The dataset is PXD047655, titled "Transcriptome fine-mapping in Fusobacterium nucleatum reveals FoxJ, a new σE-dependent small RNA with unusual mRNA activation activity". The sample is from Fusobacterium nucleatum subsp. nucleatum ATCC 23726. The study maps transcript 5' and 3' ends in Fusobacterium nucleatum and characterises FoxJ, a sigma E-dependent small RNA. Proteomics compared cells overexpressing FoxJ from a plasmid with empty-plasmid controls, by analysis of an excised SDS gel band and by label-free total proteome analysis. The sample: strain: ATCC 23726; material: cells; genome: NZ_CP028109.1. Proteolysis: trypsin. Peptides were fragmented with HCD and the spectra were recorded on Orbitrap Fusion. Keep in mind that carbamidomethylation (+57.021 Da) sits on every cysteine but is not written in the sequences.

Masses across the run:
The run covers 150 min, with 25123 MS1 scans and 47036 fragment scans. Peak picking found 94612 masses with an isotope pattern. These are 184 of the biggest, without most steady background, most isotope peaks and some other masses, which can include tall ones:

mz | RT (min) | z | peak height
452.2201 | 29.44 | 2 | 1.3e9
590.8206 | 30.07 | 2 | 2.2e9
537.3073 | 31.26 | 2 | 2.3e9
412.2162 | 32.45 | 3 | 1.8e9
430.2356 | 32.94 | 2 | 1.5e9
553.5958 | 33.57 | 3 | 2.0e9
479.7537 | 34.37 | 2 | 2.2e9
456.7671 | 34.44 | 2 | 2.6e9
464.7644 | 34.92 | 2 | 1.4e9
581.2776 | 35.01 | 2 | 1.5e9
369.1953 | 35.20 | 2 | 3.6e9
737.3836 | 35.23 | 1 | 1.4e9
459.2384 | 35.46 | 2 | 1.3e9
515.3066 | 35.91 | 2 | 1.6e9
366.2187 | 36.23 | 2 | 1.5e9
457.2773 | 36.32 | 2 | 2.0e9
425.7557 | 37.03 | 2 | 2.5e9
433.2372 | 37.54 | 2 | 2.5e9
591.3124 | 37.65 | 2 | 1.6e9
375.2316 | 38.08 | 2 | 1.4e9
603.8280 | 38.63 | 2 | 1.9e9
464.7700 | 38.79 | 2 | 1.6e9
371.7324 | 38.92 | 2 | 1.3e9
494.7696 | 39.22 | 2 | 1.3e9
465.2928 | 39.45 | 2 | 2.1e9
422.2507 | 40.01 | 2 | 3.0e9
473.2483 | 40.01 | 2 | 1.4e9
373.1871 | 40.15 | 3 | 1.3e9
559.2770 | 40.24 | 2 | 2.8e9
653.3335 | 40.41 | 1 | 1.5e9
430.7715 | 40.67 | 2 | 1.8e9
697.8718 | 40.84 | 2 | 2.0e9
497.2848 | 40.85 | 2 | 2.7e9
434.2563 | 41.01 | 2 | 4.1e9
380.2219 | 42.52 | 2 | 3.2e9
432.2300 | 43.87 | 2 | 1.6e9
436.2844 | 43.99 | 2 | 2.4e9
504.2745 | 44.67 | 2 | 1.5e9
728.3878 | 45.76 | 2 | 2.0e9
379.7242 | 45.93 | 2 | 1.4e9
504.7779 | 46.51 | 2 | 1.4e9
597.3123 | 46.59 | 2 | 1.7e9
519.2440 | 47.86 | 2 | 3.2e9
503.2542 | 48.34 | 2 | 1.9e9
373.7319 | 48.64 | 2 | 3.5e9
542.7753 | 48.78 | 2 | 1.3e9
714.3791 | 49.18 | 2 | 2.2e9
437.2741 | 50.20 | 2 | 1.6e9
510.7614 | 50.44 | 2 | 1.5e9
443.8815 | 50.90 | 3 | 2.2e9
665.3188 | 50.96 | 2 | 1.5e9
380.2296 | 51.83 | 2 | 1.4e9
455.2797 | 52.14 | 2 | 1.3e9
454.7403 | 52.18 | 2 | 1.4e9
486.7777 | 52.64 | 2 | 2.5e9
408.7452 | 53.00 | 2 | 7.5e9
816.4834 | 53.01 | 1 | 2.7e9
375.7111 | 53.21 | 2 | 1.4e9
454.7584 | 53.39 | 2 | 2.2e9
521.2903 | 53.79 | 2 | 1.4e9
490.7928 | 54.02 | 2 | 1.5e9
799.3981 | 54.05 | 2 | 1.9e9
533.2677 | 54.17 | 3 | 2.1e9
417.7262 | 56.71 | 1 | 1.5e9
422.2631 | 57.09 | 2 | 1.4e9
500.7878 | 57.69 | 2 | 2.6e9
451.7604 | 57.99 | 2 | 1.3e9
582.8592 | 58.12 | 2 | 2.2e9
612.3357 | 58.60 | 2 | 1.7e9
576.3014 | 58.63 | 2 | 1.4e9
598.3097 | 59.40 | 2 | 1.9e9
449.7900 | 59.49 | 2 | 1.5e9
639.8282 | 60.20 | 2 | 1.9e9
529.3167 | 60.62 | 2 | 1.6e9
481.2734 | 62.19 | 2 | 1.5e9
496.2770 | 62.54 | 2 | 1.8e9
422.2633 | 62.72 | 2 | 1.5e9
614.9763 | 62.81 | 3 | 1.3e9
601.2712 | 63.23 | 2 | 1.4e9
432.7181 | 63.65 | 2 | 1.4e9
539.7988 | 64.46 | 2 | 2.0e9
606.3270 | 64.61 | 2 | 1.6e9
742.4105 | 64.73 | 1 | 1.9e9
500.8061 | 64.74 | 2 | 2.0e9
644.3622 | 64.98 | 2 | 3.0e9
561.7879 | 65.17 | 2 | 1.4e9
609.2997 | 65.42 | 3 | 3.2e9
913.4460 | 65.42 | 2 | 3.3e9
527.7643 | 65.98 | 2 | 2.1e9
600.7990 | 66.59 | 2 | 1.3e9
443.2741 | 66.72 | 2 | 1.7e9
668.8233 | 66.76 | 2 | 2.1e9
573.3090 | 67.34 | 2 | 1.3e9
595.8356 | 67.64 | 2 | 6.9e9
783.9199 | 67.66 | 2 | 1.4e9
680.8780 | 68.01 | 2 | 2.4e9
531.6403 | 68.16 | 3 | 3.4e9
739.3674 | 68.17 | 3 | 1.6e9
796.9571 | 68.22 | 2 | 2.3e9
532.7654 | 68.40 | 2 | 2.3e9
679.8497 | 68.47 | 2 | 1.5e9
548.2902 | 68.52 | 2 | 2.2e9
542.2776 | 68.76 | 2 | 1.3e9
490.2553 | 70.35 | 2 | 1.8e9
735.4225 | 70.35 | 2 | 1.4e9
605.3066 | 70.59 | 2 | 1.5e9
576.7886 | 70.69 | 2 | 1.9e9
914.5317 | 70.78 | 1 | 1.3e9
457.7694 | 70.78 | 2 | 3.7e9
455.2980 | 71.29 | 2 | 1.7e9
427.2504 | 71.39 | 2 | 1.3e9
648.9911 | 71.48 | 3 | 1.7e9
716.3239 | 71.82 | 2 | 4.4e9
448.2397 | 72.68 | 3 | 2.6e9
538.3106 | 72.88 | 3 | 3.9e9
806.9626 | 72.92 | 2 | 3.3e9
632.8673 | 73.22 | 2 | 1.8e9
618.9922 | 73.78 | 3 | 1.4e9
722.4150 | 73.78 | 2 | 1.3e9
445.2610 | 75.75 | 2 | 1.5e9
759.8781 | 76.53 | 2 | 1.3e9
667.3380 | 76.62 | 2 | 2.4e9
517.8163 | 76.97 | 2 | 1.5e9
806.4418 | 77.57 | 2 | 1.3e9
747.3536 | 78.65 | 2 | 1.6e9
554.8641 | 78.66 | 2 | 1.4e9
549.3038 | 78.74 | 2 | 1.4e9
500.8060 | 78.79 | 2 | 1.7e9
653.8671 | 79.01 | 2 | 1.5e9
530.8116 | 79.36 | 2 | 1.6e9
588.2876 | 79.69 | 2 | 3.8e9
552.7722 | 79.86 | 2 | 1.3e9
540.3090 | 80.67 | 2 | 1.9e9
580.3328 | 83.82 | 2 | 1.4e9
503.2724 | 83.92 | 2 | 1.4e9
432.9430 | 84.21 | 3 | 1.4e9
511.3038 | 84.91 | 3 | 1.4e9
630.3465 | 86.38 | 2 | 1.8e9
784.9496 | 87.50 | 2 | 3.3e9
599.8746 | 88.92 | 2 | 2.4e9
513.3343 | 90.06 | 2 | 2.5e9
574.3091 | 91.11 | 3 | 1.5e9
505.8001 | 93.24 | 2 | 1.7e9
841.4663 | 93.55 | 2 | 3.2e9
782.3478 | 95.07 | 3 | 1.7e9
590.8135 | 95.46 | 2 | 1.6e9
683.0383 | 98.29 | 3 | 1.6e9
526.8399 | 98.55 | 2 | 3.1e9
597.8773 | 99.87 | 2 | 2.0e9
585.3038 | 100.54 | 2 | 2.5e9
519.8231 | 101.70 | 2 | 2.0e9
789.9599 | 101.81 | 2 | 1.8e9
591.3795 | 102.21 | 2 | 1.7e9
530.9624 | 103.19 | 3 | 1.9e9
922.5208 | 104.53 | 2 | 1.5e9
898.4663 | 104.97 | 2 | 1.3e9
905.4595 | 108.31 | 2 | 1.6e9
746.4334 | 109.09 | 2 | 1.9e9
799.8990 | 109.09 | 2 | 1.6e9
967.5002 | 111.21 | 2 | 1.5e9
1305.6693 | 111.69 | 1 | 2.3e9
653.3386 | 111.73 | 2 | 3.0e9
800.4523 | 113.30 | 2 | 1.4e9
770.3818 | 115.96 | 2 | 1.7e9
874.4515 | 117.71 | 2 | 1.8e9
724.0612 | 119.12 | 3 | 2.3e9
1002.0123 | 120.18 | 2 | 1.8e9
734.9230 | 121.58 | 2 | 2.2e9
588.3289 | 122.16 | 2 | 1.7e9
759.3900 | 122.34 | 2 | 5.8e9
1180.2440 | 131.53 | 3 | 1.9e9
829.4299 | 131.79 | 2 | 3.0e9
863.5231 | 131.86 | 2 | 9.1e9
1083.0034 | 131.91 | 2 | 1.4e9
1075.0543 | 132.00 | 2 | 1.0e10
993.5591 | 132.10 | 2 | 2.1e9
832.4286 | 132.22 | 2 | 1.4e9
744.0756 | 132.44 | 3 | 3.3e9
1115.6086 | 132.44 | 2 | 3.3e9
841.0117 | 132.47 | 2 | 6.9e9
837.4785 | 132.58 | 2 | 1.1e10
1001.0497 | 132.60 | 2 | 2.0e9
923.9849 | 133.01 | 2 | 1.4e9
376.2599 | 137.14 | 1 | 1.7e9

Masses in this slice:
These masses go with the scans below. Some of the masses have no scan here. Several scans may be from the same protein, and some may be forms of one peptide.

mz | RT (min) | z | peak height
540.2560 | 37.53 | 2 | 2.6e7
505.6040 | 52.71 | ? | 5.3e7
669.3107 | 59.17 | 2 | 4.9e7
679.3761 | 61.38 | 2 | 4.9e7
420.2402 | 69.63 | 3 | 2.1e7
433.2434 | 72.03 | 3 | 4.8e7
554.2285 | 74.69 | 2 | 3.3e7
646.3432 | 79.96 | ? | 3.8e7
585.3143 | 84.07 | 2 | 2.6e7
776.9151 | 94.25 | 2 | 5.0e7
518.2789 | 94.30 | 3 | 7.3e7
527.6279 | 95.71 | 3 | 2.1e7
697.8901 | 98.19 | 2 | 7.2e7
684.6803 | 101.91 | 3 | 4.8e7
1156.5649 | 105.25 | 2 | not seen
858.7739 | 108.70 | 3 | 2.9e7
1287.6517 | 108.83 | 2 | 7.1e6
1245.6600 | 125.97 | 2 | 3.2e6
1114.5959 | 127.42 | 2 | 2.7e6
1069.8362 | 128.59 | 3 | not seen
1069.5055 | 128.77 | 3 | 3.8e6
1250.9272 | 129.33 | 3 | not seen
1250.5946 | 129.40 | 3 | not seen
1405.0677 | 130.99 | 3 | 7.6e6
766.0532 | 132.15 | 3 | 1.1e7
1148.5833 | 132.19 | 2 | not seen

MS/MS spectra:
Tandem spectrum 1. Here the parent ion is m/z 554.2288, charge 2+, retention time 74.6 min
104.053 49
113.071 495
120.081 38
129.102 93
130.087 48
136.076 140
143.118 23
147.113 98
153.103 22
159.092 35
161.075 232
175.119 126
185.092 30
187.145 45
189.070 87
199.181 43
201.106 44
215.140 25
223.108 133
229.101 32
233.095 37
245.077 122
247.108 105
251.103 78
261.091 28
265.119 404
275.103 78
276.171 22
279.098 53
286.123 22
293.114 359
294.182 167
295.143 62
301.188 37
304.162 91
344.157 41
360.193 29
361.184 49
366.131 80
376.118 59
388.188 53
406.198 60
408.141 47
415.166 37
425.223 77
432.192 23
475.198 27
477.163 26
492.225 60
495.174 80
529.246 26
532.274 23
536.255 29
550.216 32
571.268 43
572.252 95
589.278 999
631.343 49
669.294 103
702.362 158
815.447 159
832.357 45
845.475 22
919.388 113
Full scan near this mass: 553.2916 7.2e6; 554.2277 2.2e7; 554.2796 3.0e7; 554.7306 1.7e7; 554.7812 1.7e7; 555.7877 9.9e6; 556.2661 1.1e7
Best hit: GMSYDEMFK 0.99
Peak identities:
161.075: a2
294.182: y2
136.076: immonium Y
919.388: y7
669.294: y5
147.113: y1
129.102: y1-18
189.070: b2
425.223: y3
104.053: immonium M
130.087: y1-17
832.357: y6
120.081: immonium F
536.255: y4-18
276.171: y2-18
Likely co-fragmented peptide: EYLIPMGER [z=2] - y1 175.119, b2 293.114, y2 304.162, y3 361.184, b3 406.198, y4 492.225, y5 589.278, y6 702.362, y7 815.447

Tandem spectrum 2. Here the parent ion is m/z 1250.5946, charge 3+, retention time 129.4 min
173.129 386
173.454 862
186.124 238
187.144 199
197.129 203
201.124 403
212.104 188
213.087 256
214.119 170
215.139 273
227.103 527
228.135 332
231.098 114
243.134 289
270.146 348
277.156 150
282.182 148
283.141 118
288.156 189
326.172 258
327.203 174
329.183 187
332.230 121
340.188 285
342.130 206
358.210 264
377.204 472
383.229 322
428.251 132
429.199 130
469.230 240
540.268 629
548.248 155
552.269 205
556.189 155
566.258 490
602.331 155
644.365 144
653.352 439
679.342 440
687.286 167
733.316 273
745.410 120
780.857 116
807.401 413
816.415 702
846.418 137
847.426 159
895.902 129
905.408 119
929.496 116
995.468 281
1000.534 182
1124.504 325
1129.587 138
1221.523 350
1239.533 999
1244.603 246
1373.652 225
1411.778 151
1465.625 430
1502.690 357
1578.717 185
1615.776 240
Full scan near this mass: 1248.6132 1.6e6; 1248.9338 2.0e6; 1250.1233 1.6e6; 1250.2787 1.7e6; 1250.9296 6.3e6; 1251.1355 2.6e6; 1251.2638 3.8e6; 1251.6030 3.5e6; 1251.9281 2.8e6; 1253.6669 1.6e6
Best hit: EADLHIQGMEDPELETINVIEEEDAIYLYTEK 0.99
Peak identities:
1239.533: b11
816.415: y6
540.268: y4
227.103: internal PE
566.258: b5
377.204: y3
679.342: b6
653.352: y5
1465.625: b13
807.401: b7
1502.690: y12
1221.523: b11-18
228.135: internal IN
1124.504: b10
243.134: internal EL
340.188: internal PEL
995.468: b9
733.316: b13(2+)
215.139: internal TI
213.087: internal DP
1244.603: y10
469.230: internal PELE
1615.776: y13
186.124: internal NV-28
1373.652: y11
342.130: internal EDP
197.129: internal TI-18
187.144: internal TI-28
329.183: internal TIN
1578.717: b14
1000.534: y8
327.203: internal INV
214.119: internal NV
548.248: b5-18
277.156: internal IY
846.418: b8-18
428.251: internal TINV
429.199: b4
895.902: b16-18(2+)
780.857: b14-18(2+)
929.496: y7
231.098: internal ET

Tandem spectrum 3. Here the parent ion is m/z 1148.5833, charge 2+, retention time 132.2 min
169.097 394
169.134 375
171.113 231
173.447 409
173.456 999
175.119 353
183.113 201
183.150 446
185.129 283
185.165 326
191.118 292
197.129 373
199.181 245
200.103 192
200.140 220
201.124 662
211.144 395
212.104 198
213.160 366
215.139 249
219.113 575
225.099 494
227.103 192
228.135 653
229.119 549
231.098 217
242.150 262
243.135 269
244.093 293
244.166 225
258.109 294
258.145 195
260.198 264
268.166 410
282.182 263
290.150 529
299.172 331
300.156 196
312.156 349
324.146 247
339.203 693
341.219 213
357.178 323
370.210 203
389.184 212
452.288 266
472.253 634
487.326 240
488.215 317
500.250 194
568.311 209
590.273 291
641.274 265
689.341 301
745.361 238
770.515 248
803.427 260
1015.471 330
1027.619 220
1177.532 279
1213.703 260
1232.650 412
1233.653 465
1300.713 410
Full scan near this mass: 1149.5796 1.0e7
Best hit: none found

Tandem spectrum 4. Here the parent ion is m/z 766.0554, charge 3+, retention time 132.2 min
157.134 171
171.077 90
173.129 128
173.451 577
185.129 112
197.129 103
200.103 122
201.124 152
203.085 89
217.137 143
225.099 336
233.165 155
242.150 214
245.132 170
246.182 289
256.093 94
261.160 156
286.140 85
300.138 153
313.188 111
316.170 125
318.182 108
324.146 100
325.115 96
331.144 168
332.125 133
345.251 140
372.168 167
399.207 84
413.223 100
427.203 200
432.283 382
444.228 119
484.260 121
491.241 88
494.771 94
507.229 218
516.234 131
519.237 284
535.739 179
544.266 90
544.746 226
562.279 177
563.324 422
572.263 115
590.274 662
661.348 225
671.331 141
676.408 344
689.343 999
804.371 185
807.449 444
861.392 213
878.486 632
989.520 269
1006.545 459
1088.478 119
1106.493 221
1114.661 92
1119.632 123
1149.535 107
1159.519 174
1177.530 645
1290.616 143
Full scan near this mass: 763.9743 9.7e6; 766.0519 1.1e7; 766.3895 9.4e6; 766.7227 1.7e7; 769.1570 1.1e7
Best hit: HSFFAVN[+0.9840]GTSGAIQAMIMSVVK 0.99
Peak identities:
689.343: b6
590.274: b5
1177.530: b12
878.486: y8
1006.545: y9
807.449: y7
563.324: y5
432.283: y4
676.408: y6
225.099: b2
246.182: y2
519.237: b4
989.520: y9-17
544.746: b11-18(2+)
661.348: a6
1106.493: b11
242.150: internal IQ
861.392: b8
804.371: b7
562.279: a5
1159.519: b12-18
157.134: internal AI-28
245.132: internal MI
331.144: internal QAM
372.168: b3
1290.616: b13
217.137: internal MI-28
671.331: b6-18
345.251: y3
516.234: b10-18(2+)
173.129: y3(2+)
316.170: internal AMI
1119.632: y10
200.103: internal QA
444.228: internal IQAM
1088.478: b11-18
572.263: b5-18
185.129: internal AI
313.188: internal AIQ
318.182: internal FAV
1149.535: a12
494.771: y9-18(2+)
203.085: internal AM
491.241: a4
286.140: internal AVN[+0.9840]

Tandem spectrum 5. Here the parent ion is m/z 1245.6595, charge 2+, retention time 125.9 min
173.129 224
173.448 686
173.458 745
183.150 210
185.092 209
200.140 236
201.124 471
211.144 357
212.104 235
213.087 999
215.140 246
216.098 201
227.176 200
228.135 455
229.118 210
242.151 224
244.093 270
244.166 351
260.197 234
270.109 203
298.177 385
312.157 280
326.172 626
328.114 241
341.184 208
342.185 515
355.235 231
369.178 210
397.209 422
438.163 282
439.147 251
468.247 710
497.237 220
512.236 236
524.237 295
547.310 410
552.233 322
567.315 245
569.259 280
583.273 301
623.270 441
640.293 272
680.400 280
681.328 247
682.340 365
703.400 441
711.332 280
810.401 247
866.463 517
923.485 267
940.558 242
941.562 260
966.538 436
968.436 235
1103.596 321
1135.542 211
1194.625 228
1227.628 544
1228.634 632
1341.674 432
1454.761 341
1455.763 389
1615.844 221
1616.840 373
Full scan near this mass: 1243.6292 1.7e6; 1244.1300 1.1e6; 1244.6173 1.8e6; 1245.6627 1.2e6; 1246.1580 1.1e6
Best hit: QDPDIAAVLIINPTYYGVATDIK 0.99
Peak identities:
468.247: internal PDIAA
1228.634: y11 13C
326.172: internal PDI
1227.628: y11
866.463: y8
228.135: internal GVA
703.400: y7
623.270: b6-17
1341.674: y12
397.209: internal PDIA
547.310: y5
1455.763: y13 13C
1454.761: y13
552.233: b5-17
438.163: b4-18
569.259: b5
711.332: b7
640.293: b6
244.093: b2
923.485: b9
439.147: b4-17
681.328: internal PTYYGV
810.401: b8
567.315: internal PDIAAV
328.114: internal DPD
260.197: y2
355.235: internal IAAV
242.151: internal AAV
216.098: a2

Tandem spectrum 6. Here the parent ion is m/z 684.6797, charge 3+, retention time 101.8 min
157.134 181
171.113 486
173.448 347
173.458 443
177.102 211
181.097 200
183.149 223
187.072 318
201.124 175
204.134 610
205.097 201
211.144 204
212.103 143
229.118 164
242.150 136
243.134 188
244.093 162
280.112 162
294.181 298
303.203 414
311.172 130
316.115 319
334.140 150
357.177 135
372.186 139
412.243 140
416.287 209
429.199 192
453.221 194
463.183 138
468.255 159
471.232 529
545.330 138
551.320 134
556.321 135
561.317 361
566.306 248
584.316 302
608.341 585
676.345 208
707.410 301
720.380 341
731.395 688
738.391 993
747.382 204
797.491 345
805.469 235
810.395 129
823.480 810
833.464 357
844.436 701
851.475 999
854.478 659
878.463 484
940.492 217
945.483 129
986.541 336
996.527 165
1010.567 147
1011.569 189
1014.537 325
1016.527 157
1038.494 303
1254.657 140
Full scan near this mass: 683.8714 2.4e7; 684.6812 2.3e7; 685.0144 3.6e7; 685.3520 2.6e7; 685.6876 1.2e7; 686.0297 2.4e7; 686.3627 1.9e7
Best hit: EANRIPGIYCFGEELVGK 0.99
Peak identities:
851.475: b8
738.391: b7
823.480: a8
731.395: y7
204.134: y2
471.232: b4
878.463: y8
303.203: y3
833.464: b8-18
720.380: b7-18
986.541: a9
1014.537: b9
316.115: internal GEE
1038.494: y9
584.316: b5
566.306: b5-18
416.287: y4
453.221: b4-18
429.199: internal GEEL
996.527: b9-18
334.140: internal FGE
463.183: internal FGEE
545.330: y5
556.321: a5
Likely co-fragmented peptide: LGADGVFVGSGIFK [z=2] - b2 171.113, b3 242.150, y2 294.181, b4 357.177, y5 551.320, y6 608.341, y7 707.410, y8 854.478, y10 1010.567

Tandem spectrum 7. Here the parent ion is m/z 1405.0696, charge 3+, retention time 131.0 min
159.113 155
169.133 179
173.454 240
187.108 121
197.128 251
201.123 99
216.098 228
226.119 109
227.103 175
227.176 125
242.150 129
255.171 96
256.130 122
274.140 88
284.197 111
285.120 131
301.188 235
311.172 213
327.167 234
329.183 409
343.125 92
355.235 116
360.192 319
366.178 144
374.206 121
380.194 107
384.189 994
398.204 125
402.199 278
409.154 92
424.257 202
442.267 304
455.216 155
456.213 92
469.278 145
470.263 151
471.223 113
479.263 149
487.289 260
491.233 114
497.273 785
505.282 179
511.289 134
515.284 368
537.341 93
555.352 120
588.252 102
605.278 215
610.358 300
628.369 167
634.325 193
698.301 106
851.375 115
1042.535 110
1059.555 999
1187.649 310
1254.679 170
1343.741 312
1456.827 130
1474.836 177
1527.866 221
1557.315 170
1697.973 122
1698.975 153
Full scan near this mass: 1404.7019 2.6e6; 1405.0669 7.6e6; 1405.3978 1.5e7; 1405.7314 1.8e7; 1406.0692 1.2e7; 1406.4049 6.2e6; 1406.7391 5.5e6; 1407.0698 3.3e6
Best hit: SVSAGIILSGSEPVYMNPEIDENLGIALGVKPQTVENMLK 0.90
Peak identities:
1059.555: y9
384.189: b5-18
497.273: b6-18
329.183: internal QTV
515.284: b6
360.192: internal PVY
1343.741: y12
1187.649: y10
610.358: b7-18
402.199: b5
487.289: a6
197.128: internal PV
327.167: b4-18
216.098: internal SAG
1527.866: y14
605.278: internal PVYMN
311.172: internal QTV-18
634.325: y5
505.282: y4
169.133: internal PV-28
227.103: internal EP
1254.679: y23(2+)
628.369: b7
455.216: internal PEID
159.113: a2
1698.975: y16 13C
1456.827: y13
242.150: internal AGI
227.176: internal II
256.130: b3-18
1697.973: y16
187.108: b2
374.206: a5
355.235: internal AGII
491.233: internal PVYM
284.197: internal GII
1042.535: y9-17
226.119: internal PQ
698.301: internal PEIDEN
201.123: internal LS
409.154: internal YMN
274.140: b3

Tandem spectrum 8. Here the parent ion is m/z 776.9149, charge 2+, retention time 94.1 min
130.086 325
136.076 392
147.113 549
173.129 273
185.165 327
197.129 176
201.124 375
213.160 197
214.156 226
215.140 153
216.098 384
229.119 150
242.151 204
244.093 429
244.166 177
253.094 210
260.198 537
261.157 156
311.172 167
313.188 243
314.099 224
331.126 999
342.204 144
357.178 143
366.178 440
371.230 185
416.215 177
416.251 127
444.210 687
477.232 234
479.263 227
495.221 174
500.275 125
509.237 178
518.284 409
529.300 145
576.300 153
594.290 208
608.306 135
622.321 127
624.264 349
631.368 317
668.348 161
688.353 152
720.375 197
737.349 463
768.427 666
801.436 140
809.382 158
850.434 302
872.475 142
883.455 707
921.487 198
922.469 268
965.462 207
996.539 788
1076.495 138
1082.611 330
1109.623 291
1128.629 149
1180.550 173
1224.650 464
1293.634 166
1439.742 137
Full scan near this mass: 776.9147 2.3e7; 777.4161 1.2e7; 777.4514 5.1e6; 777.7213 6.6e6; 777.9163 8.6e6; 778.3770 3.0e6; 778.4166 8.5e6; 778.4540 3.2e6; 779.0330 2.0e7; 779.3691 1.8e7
Best hit: ISQDIIDHIEELK 0.99
Peak identities:
331.126: internal SQD
996.539: y8
883.455: y7
444.210: b4
768.427: y6
147.113: y1
260.198: y2
1224.650: y10
366.178: internal IDH
244.093: internal QD
518.284: y4
216.098: internal SQ
201.124: b2
130.086: y1-17
631.368: y5
1109.623: y9
173.129: a2
922.469: b8
479.263: internal IIDH
253.094: internal DH
720.375: y12(2+)
371.230: y3-18
509.237: internal HIEE
416.215: a4
495.221: internal DHIE
311.172: b3-18
1293.634: b11
668.348: y11-17(2+)
229.119: internal DI
342.204: internal DII
357.178: internal QDI
1439.742: y12
500.275: y4-18

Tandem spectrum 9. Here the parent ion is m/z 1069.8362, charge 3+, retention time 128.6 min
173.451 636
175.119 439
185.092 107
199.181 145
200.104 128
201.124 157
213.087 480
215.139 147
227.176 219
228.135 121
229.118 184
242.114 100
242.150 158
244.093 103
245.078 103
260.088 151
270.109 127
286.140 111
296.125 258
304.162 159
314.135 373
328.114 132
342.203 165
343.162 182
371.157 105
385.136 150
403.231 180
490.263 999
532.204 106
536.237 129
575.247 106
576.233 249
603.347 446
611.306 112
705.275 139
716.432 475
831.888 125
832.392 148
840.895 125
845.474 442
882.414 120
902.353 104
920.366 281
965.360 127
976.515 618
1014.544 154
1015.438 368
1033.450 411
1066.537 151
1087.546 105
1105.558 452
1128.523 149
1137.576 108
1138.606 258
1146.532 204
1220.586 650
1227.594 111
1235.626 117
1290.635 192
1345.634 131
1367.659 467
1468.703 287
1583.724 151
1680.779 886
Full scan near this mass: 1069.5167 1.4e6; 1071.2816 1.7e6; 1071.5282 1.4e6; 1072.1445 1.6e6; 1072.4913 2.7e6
Best hit: TGTEFGPDDLIQAYP[+15.9949]DTFDEMELISVER at M+3 0.90
Peak identities:
490.263: y4
1220.586: y10
976.515: y8
213.087: internal PD
716.432: y6
1367.659: y11
1105.558: y9
603.347: y5
845.474: y7
175.119: y1
1033.450: b10
1015.438: b10-18
1468.703: y12
920.366: b9
227.176: internal LI
1146.532: b11
229.118: internal DL
403.231: y3
342.203: internal DLI
304.162: y2
242.150: internal IQ
201.124: internal IS
1583.724: y13
385.136: internal GPDD
1128.523: b11-18
199.181: internal LI-28
328.114: internal PDD
1345.634: b13
536.237: b5
200.104: internal QA
270.109: internal GPD
185.092: internal PD-28
575.247: b6-18
371.157: b4-18
1087.546: y9-18
902.353: b9-18
245.078: internal DE
242.114: b3-18

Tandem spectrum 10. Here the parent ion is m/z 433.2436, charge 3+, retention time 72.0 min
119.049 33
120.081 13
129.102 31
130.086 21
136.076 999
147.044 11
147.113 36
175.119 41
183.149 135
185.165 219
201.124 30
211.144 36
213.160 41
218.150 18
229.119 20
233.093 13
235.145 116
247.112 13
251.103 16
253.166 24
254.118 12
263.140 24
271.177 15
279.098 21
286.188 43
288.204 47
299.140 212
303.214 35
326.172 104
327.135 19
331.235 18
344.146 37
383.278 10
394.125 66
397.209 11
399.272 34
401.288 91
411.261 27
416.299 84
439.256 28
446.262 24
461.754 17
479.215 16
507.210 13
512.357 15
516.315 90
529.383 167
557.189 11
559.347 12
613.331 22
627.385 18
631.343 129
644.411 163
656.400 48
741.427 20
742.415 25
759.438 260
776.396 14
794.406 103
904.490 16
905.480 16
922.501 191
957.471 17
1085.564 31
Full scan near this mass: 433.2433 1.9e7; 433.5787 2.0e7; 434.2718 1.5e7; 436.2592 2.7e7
Best hit: IVYYDDILRK 0.99
Peak identities:
136.076: immonium Y
759.438: y6
185.165: a2
299.140: internal YY-28
922.501: y7
529.383: y4
644.411: y5
235.145: internal VY-28
416.299: y3
394.125: internal YDD
286.188: y2-17
213.160: b2
344.146: internal DDI
147.113: y1
303.214: y2
399.272: y3-17
129.102: y1-18
1085.564: y8
201.124: internal DI-28
742.415: y6-17
263.140: internal VY
130.086: y1-17
279.098: internal YD
229.119: internal DI
741.427: y6-18
327.135: internal YY
627.385: y5-17
461.754: y7(2+)
251.103: internal YD-28
905.480: y7-17
904.490: y7-18
512.357: y4-17
507.210: internal YDDI
557.189: internal YYDD
383.278: internal ILR

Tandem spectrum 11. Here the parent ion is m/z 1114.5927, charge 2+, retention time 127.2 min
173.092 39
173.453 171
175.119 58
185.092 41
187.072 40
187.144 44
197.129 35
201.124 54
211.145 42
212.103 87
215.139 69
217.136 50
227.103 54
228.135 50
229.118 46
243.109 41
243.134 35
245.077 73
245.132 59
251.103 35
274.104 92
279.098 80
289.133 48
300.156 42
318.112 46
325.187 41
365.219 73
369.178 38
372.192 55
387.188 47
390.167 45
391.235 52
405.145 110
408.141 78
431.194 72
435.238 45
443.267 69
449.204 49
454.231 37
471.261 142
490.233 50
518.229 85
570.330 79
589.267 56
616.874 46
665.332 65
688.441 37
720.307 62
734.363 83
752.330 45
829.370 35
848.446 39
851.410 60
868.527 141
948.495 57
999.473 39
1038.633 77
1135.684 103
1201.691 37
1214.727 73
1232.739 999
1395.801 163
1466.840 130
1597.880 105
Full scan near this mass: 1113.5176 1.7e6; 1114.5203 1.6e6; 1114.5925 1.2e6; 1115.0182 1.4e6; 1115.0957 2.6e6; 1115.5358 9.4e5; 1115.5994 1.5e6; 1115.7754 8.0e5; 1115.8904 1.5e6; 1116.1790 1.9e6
Best hit: ISGEMIMAYPPGIPIIIAGER 0.99
Peak identities:
1232.739: y12
1395.801: y13
868.527: y8
1466.840: y14
405.145: internal SGEM
1597.880: y15
1135.684: y11
274.104: internal SGE
518.229: b5
1038.633: y10
365.219: internal PPGI
1214.727: y12-18
431.194: internal GEMI
245.132: internal MI
175.119: y1
201.124: b2
217.136: internal MI-28
490.233: a5
387.188: b4
616.874: y12(2+)
318.112: internal GEM
211.145: internal IP
187.072: internal GE
369.178: b4-18

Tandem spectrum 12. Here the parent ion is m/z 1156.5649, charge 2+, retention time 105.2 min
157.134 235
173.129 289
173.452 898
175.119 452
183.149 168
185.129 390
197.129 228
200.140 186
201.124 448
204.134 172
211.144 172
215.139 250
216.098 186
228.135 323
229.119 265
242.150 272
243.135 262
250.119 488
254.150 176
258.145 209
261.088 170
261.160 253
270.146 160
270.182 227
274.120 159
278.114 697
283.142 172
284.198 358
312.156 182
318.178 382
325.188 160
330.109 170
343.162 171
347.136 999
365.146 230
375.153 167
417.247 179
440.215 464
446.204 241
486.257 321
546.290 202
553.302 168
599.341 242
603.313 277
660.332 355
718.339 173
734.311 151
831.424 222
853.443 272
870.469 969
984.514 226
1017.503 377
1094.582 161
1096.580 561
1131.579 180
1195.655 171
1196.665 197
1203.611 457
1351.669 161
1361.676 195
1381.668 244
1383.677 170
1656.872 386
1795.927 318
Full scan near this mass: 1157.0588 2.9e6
Best hit: NYSVTSADITEFNPLNDINGK 0.90
Peak identities:
347.136: b3-18
870.469: y8
278.114: b2
250.119: a2
440.215: internal PLND
318.178: y3
660.332: y6
853.443: y8-17
446.204: b4-18
365.146: b3
984.514: y9
546.290: y5
1361.676: y12
1131.579: y10
204.134: y2
343.162: internal LND
261.088: b2-17
553.302: internal PLNDI
375.153: internal TSAD
325.188: internal NPL

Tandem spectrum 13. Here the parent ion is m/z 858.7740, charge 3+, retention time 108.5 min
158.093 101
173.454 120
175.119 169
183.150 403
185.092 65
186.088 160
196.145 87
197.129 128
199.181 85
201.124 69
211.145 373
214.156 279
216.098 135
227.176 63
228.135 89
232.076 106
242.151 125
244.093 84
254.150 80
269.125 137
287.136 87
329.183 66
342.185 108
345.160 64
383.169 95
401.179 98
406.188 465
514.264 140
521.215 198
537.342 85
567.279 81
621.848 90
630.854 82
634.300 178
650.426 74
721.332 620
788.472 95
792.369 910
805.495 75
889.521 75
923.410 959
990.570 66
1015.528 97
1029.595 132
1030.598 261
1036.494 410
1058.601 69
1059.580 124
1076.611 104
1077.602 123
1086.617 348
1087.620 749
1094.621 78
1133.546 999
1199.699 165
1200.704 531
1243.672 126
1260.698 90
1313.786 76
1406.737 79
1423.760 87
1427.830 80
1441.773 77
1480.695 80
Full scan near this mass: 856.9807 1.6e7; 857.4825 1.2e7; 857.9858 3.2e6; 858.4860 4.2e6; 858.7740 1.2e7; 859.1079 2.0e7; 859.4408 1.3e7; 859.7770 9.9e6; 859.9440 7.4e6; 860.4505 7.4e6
Best hit: QILSLLHTTSPSYPLMASLDCAR 0.99
Peak identities:
1133.546: y10
923.410: y8
792.369: y7
721.332: y6
406.188: y3
1036.494: y9
183.150: internal PL-28
211.145: internal PL
214.156: a2
521.215: y4
634.300: y5
175.119: y1
242.151: b2
1077.602: b10-17
342.185: internal PLM
232.076: internal CA
1076.611: b10-18
158.093: y1-17
788.472: b7-17
1260.698: b12-18
1423.760: b13-18
199.181: internal IL-28
537.342: b5-18
630.854: b12-18(2+)
567.279: y10(2+)
1480.695: y13
1094.621: b10
1441.773: b13
805.495: b7
889.521: b8-17
650.426: b6-18
201.124: internal LS
990.570: b9-17
185.092: internal SP
227.176: internal IL

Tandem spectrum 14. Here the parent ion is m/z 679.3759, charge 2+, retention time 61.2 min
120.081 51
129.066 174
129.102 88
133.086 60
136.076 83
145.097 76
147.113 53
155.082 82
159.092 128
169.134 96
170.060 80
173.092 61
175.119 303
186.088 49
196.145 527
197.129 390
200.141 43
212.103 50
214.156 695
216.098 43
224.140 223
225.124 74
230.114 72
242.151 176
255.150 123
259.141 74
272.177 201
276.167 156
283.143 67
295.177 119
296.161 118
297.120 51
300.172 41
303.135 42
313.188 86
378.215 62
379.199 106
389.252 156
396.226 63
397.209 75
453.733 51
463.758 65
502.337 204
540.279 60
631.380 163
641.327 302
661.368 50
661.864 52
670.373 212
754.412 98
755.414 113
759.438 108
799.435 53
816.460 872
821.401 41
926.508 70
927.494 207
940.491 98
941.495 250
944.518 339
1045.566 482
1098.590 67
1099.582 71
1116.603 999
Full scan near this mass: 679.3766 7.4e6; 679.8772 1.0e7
Best hit: QIATQGQELLTR 0.99
Peak identities:
1116.603: y10
816.460: y7
214.156: a2
1045.566: y9
944.518: y8
175.119: y1
224.140: b2-18
670.373: parent-18(2+)
927.494: y8-17
502.337: y4
242.151: b2
631.380: y5
389.252: y3
276.167: y2
295.177: b3-18
296.161: b3-17
759.438: y6
313.188: b3
155.082: internal AT-18
145.097: internal AT-28
397.209: b4-17
259.141: y2-17
225.124: b2-17
230.114: internal TQ
1099.582: y10-17
926.508: y8-18
1098.590: y10-18
463.758: y8-18(2+)
396.226: b4-18
173.092: internal AT
799.435: y7-17
212.103: internal TQ-18
186.088: internal QG

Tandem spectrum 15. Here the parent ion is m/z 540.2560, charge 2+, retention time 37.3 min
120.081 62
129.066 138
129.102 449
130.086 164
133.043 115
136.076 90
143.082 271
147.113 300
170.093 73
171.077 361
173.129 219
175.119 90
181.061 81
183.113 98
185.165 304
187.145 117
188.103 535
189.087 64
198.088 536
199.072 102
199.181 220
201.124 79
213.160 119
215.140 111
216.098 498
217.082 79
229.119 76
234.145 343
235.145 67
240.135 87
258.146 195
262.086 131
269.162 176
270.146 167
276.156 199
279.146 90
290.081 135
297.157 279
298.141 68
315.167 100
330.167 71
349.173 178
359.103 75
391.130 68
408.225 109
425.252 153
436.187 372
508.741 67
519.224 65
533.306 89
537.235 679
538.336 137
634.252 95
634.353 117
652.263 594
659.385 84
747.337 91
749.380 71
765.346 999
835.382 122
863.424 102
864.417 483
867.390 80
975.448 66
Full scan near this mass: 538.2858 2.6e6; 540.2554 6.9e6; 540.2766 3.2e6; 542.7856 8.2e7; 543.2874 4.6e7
Best hit: NTVLDTCEK 0.99
Peak identities:
765.346: y6
537.235: y4
652.263: y5
198.088: b2-18
188.103: a2
216.098: b2
864.417: y7
129.102: y1-18
436.187: y3
185.165: internal VL-28
147.113: y1
297.157: b3-18
173.129: internal TV-28
276.156: y2
258.146: y2-18
130.086: y1-17
290.081: internal CE
262.086: internal TC
213.160: internal VL
133.043: immonium C(cam)
199.072: b2-17
315.167: b3
183.113: internal TV-18
634.252: y5-18
747.337: y6-18
217.082: internal DT
201.124: internal TV
229.119: internal LD
330.167: internal LDT
298.141: b3-17
391.130: internal TCE
519.224: y4-18
189.087: internal DT-28

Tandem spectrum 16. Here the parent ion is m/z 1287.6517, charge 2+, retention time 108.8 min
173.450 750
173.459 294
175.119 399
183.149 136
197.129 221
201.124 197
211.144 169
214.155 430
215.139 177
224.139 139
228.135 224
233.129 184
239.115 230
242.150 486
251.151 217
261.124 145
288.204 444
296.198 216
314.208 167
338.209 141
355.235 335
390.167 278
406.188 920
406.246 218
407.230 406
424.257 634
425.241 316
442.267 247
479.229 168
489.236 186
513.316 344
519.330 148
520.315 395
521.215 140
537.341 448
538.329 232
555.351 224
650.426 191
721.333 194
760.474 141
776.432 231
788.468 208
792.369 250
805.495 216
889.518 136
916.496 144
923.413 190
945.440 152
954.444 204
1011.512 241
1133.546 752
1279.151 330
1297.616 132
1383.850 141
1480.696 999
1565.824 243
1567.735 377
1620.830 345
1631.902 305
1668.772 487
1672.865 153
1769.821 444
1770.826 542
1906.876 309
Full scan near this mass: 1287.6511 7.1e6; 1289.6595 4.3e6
Same neutral mass as scan 13, at another charge and at about the same time. Recurring here: that scan's y1, y3, y4, y6, y7, y8, y10 and y13.
Best hit: QILSLLHTTSPSYPLMASLDCAR 0.99
Peak identities:
1480.696: y13
406.188: y3
1133.546: y10
424.257: b4-18
1770.826: y16 13C
1668.772: y15
242.150: b2
537.341: b5-18
1769.821: y16
214.155: a2
175.119: y1
1567.735: y14
355.235: b3
1279.151: parent-17(2+)
425.241: b4-17
1906.876: y17
792.369: y7
442.267: b4
538.329: b5-17
239.115: internal HT
555.351: b5
251.151: internal LH
296.198: internal ILS-18
805.495: b7
788.468: b7-17
201.124: internal LS
721.333: y6
650.426: b6-18
923.413: y8
233.129: internal YP-28
211.144: internal PL
314.208: internal ILS
945.440: y17-17(2+)
261.124: internal YP
338.209: b3-17
521.215: y4
224.139: b2-18
183.149: internal PL-28
889.518: b8-17

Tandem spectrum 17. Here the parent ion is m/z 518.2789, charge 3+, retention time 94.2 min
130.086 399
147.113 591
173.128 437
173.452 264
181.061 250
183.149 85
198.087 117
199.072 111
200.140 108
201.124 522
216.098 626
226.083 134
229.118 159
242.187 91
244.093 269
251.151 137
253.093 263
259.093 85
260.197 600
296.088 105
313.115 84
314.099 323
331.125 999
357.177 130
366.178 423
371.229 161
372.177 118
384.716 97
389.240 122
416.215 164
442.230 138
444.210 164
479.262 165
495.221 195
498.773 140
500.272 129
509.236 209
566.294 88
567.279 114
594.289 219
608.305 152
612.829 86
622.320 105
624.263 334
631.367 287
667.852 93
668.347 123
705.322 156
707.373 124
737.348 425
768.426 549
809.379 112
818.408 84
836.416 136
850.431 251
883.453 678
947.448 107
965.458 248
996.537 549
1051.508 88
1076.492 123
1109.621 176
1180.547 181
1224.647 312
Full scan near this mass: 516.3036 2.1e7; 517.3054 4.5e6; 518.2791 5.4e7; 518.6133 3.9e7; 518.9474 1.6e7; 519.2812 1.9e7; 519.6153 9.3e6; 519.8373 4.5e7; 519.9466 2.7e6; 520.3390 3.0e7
Same neutral mass as scan 8, at another charge and at about the same time. Shared peaks include that scan's y1, y2, y5, y6, y7, y8, y9 and y10.
Best hit: ISQDIIDHIEELK 0.99
Peak identities:
331.125: internal SQD
883.453: y7
216.098: internal SQ
260.197: y2
147.113: y1
996.537: y8
768.426: y6
201.124: b2
173.128: a2
366.178: internal IDH
130.086: y1-17
1224.647: y10
631.367: y5
244.093: internal QD
253.093: internal DH
509.236: internal HIEE
495.221: internal DHIE
1109.621: y9
479.262: internal IIDH
444.210: b4
416.215: a4
371.229: y3-18
229.118: internal DI
498.773: y8(2+)
442.230: y7(2+)
251.151: internal HI
357.177: internal QDI
500.272: y4-18
668.347: y11-17(2+)
389.240: y3
372.177: internal IEE
198.087: internal SQ-18
384.716: y6(2+)
667.852: y11-18(2+)
242.187: y2-18
612.829: y10(2+)
259.093: internal EE
313.115: internal SQD-18

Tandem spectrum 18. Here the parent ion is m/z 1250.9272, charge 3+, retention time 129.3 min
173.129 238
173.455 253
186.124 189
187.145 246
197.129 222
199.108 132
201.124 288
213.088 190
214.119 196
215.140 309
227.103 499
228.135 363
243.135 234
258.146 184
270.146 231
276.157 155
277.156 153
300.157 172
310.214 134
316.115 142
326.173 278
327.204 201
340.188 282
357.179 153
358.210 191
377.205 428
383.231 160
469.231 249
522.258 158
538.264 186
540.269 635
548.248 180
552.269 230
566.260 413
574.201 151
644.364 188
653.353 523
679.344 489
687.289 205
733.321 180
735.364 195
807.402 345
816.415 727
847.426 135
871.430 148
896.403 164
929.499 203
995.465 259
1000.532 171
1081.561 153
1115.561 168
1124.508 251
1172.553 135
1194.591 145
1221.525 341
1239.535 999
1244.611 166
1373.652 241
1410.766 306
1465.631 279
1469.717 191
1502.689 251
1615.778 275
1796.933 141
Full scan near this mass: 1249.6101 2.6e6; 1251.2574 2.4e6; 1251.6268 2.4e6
Best hit: EADLHIQGMEDPELETINVIEEEDAIYLYTEK at M+1 0.90; else EADLHIQGMEDPELETIN[+0.9840]VIEEEDAIYLYTEK 0.05
Peak identities, assuming the first:
1239.535: b11
816.415: y6
540.269: y4
653.353: y5
227.103: internal PE
679.344: b6
377.205: y3
566.260: b5
228.135: internal IN
807.402: b7
1221.525: b11-18
215.140: internal TI
340.188: internal PEL
1465.631: b13
1615.778: y13
995.465: b9
1124.508: b10
1502.689: y12
469.231: internal PELE
187.145: internal TI-28
1373.652: y11
243.135: internal EL
197.129: internal TI-18
929.499: y7
327.204: internal INV
214.119: internal NV
213.088: internal DP
186.124: internal NV-28
538.264: a5
258.146: y2-18
733.321: b13(2+)
548.248: b5-18
300.157: internal ADL
1000.532: y8
1115.561: y9
1244.611: y10
522.258: y4-18
276.157: y2
277.156: internal IY
316.115: b3
199.108: internal PE-28

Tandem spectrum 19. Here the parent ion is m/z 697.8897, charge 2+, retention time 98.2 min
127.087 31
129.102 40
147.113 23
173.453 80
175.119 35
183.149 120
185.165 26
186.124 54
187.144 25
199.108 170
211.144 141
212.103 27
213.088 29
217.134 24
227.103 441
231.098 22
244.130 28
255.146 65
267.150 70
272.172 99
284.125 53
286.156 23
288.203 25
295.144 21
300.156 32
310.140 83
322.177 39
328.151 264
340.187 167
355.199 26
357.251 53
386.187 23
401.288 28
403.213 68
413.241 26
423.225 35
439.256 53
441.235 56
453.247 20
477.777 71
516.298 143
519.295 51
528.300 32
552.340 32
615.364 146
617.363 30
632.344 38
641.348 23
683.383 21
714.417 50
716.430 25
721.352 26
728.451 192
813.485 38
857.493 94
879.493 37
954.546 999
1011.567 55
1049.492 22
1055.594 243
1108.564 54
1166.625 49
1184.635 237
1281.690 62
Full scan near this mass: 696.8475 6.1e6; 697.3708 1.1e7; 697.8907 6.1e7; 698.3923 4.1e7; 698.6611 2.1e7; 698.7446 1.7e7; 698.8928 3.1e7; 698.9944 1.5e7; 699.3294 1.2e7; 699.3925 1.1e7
Best hit: LPETPELVLMPR 0.99
Peak identities:
954.546: y8
227.103: internal PE
328.151: internal PET
1055.594: y9
1184.635: y10
728.451: y6
199.108: internal TP
340.187: b3
615.364: y5
516.298: y4
211.144: b2
183.149: a2
272.172: y2
857.493: y7
310.140: internal PET-18
477.777: y8(2+)
403.213: y3
255.146: y2-17
1281.690: y11
441.235: b4
439.256: internal PELV
519.295: y9-18(2+)
1166.625: y10-18
322.177: b3-18
632.344: y11-18(2+)
175.119: y1
423.225: b4-18
552.340: internal PELVL
528.300: y9(2+)
213.088: internal ET-18
413.241: a4
641.348: y11(2+)
386.187: y3-17
231.098: internal ET
683.383: internal PELVLM

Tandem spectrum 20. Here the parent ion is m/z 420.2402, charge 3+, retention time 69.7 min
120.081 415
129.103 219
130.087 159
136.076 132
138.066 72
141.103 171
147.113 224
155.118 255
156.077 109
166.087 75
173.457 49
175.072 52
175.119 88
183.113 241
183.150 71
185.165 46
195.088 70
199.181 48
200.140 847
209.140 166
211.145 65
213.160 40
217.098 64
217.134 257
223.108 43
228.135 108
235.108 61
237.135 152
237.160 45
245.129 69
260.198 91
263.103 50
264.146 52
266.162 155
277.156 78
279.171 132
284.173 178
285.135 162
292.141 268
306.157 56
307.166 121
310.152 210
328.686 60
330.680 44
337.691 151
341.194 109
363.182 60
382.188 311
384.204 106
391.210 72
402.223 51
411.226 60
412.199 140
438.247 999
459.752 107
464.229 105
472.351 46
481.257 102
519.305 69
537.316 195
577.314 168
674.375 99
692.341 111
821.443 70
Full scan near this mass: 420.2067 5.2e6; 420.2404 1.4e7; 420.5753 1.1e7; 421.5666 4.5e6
Best hit: NILPFHVPGHK 0.99
Peak identities:
438.247: y4
200.140: a2
120.081: immonium F
382.188: internal PFH
292.141: internal PGH
217.134: internal PF-28
147.113: y1
129.103: y1-18
537.316: y5
284.173: y2
209.140: internal HV-28
285.135: internal FH
130.087: y1-17
266.162: y2-18
237.135: internal HV
337.691: y6(2+)
341.194: y3
228.135: b2
459.752: y8(2+)
384.204: internal FHV
481.257: internal PFHV
674.375: y6
391.210: internal HVPG
183.150: internal LP-28
821.443: y7
195.088: internal GH
245.129: internal PF
211.145: internal LP
411.226: y7(2+)

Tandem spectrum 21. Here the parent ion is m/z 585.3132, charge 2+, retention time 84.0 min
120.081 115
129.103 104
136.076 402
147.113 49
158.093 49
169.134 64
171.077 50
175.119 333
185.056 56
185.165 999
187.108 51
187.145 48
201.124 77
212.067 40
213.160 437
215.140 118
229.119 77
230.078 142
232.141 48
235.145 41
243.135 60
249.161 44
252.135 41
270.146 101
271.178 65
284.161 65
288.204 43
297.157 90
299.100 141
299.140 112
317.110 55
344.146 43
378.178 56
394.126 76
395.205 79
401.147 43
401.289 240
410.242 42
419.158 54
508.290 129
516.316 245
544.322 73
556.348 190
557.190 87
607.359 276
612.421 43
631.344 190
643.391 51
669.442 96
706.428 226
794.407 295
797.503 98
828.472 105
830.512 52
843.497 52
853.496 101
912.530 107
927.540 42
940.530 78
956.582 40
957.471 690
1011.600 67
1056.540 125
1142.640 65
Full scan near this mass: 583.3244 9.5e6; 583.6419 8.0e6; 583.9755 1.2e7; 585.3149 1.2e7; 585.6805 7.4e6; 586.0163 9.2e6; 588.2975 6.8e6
Against scan 10, the neutral mass is about 128.10 Da lighter. Shared peaks include that scan's b2. Shifted by that mass: that scan's y2 to 175.119 (y1 here), y3 to 288.204 (y2 here), y4 to 401.289 (y3 here), y5 to 516.316 (y4 here), y6 to 631.344 (y5 here).
Best hit: IVYYDDILR 0.99
Peak identities:
185.165: a2
957.471: y7
213.160: b2
136.076: immonium Y
175.119: y1
794.407: y6
516.316: y4
401.289: y3
631.344: y5
1056.540: y8
557.190: internal YYDD
201.124: internal DI-28
229.119: internal DI
394.126: internal YDD
271.178: y2-17
158.093: y1-17
288.204: y2
344.146: internal DDI

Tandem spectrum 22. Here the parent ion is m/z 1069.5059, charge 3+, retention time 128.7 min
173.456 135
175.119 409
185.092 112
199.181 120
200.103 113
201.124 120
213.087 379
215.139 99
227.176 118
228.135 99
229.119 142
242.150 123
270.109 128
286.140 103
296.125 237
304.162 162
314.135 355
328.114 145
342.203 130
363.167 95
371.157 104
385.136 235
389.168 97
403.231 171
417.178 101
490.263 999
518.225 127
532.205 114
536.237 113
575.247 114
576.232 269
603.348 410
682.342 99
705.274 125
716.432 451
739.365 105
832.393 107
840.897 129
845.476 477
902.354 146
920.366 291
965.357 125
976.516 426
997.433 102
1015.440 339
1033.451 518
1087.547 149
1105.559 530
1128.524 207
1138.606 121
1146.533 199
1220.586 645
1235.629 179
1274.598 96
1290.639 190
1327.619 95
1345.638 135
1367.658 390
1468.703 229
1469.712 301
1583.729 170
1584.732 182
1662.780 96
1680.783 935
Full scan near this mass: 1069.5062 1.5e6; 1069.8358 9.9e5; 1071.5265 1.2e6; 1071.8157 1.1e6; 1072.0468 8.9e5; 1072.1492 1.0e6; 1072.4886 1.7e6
Best hit: TGTEFGPDDLIQAYP[+15.9949]DTFDEMELISVER at M+2 0.90
Peak identities:
490.263: y4
1220.586: y10
1105.559: y9
1033.451: b10
845.476: y7
716.432: y6
976.516: y8
603.348: y5
175.119: y1
1367.658: y11
213.087: internal PD
1015.440: b10-18
1469.712: y12 13C
920.366: b9
385.136: internal GPDD
1468.703: y12
1128.524: b11-18
1146.533: b11
1584.732: y13 13C
403.231: y3
1583.729: y13
304.162: y2
1087.547: y9-18
902.354: b9-18
328.114: internal PDD
229.119: internal DL
1345.638: b13
342.203: internal DLI
270.109: internal GPD
518.225: b5-18
242.150: internal IQ
199.181: internal LI-28
201.124: internal IS
227.176: internal LI
575.247: b6-18
200.103: internal QA
536.237: b5
185.092: internal PD-28
371.157: b4-18
417.178: internal FGPD
682.342: internal PDDLIQ
389.168: b4
1274.598: b12
1327.619: b13-18
363.167: internal QAY

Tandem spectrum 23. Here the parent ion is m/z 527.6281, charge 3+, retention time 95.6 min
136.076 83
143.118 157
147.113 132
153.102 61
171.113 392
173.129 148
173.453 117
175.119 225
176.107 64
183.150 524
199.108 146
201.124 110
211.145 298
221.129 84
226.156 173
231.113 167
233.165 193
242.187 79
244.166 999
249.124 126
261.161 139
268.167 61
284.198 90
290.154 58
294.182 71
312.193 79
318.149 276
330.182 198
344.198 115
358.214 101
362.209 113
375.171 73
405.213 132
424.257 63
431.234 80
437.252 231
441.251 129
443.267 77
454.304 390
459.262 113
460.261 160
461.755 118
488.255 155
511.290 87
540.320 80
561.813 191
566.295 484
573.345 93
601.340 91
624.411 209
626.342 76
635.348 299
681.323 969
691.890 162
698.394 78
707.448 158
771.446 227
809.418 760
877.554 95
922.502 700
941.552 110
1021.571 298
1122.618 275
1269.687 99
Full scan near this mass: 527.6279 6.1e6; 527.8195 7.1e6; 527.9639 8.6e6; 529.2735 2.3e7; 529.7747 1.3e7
Best hit: TPLFTVLKDEYVR 0.99
Peak identities:
681.323: y5
809.418: y6
922.502: y7
183.150: internal PL-28
566.295: y4
171.113: a2
635.348: y10(2+)
211.145: internal PL
1021.571: y8
1122.618: y9
437.252: y3
175.119: y1
233.165: internal LF-28
561.813: y9(2+)
231.113: internal FT-18
691.890: y11(2+)
173.129: internal TV-28
199.108: b2
261.161: internal LF
405.213: y6(2+)
441.251: b4-18
249.124: internal FT
461.755: y7(2+)
344.198: internal LFT-18
362.209: internal LFT
459.262: b4
201.124: internal TV
358.214: internal PLF
1269.687: y10
284.198: a3
511.290: y8(2+)
221.129: internal FT-28
136.076: immonium Y
242.187: internal LK
312.193: b3
626.342: y10-18(2+)
294.182: b3-18

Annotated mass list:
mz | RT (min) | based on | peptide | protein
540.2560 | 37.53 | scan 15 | NTVLDTCEK | cad
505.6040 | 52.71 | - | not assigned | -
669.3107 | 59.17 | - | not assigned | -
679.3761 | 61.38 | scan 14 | QIATQGQELLTR | cad
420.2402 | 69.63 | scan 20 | NILPFHVPGHK | cad
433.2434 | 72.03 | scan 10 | IVYYDDILRK | cad
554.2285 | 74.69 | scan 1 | GMSYDEMFK | cad
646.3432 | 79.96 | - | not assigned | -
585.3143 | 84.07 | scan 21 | IVYYDDILR | cad
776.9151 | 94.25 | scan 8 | ISQDIIDHIEELK | cad
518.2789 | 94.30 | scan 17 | ISQDIIDHIEELK | cad
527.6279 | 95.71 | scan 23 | TPLFTVLKDEYVR | cad
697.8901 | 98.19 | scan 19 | LPETPELVLMPR | cad
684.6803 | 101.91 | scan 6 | EANRIPGIYCFGEELVGK | cad
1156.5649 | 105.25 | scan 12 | NYSVTSADITEFNPLNDINGK | cad
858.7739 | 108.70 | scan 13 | QILSLLHTTSPSYPLMASLDCAR | cad
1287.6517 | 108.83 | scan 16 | QILSLLHTTSPSYPLMASLDCAR | cad
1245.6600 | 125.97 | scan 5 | QDPDIAAVLIINPTYYGVATDIK | cad
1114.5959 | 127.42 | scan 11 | ISGEMIMAYPPGIPIIIAGER | cad
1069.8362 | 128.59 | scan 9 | TGTEFGPDDLIQAYP[+15.9949]DTFDEMELISVER at M+3 | cad
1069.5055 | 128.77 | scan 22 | TGTEFGPDDLIQAYP[+15.9949]DTFDEMELISVER at M+2 | cad
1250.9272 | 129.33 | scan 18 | EADLHIQGMEDPELETINVIEEEDAIYLYTEK at M+1 | cad
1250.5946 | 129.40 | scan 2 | EADLHIQGMEDPELETINVIEEEDAIYLYTEK | cad
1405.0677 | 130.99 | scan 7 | SVSAGIILSGSEPVYMNPEIDENLGIALGVKPQTVENMLK | cad
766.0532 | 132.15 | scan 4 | HSFFAVN[+0.9840]GTSGAIQAMIMSVVK | cad
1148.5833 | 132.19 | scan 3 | not assigned | -

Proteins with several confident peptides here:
- Scans 1, 2, 4, 5, 6, 7, 8, 9, 10, 11, 12, 13, 14, 15, 16, 17, 18, 19, 20, 21, 22 and 23: 18 peptides of arginase (cad, D5RE99). These scans cover residues 9-21, 23-33, 86-107, 121-183, 255-277, 279-290, 301-318, 404-415, 434-499, 516-543, 557-565, 679-688, 730-738 and 746-766 of its 783 residues.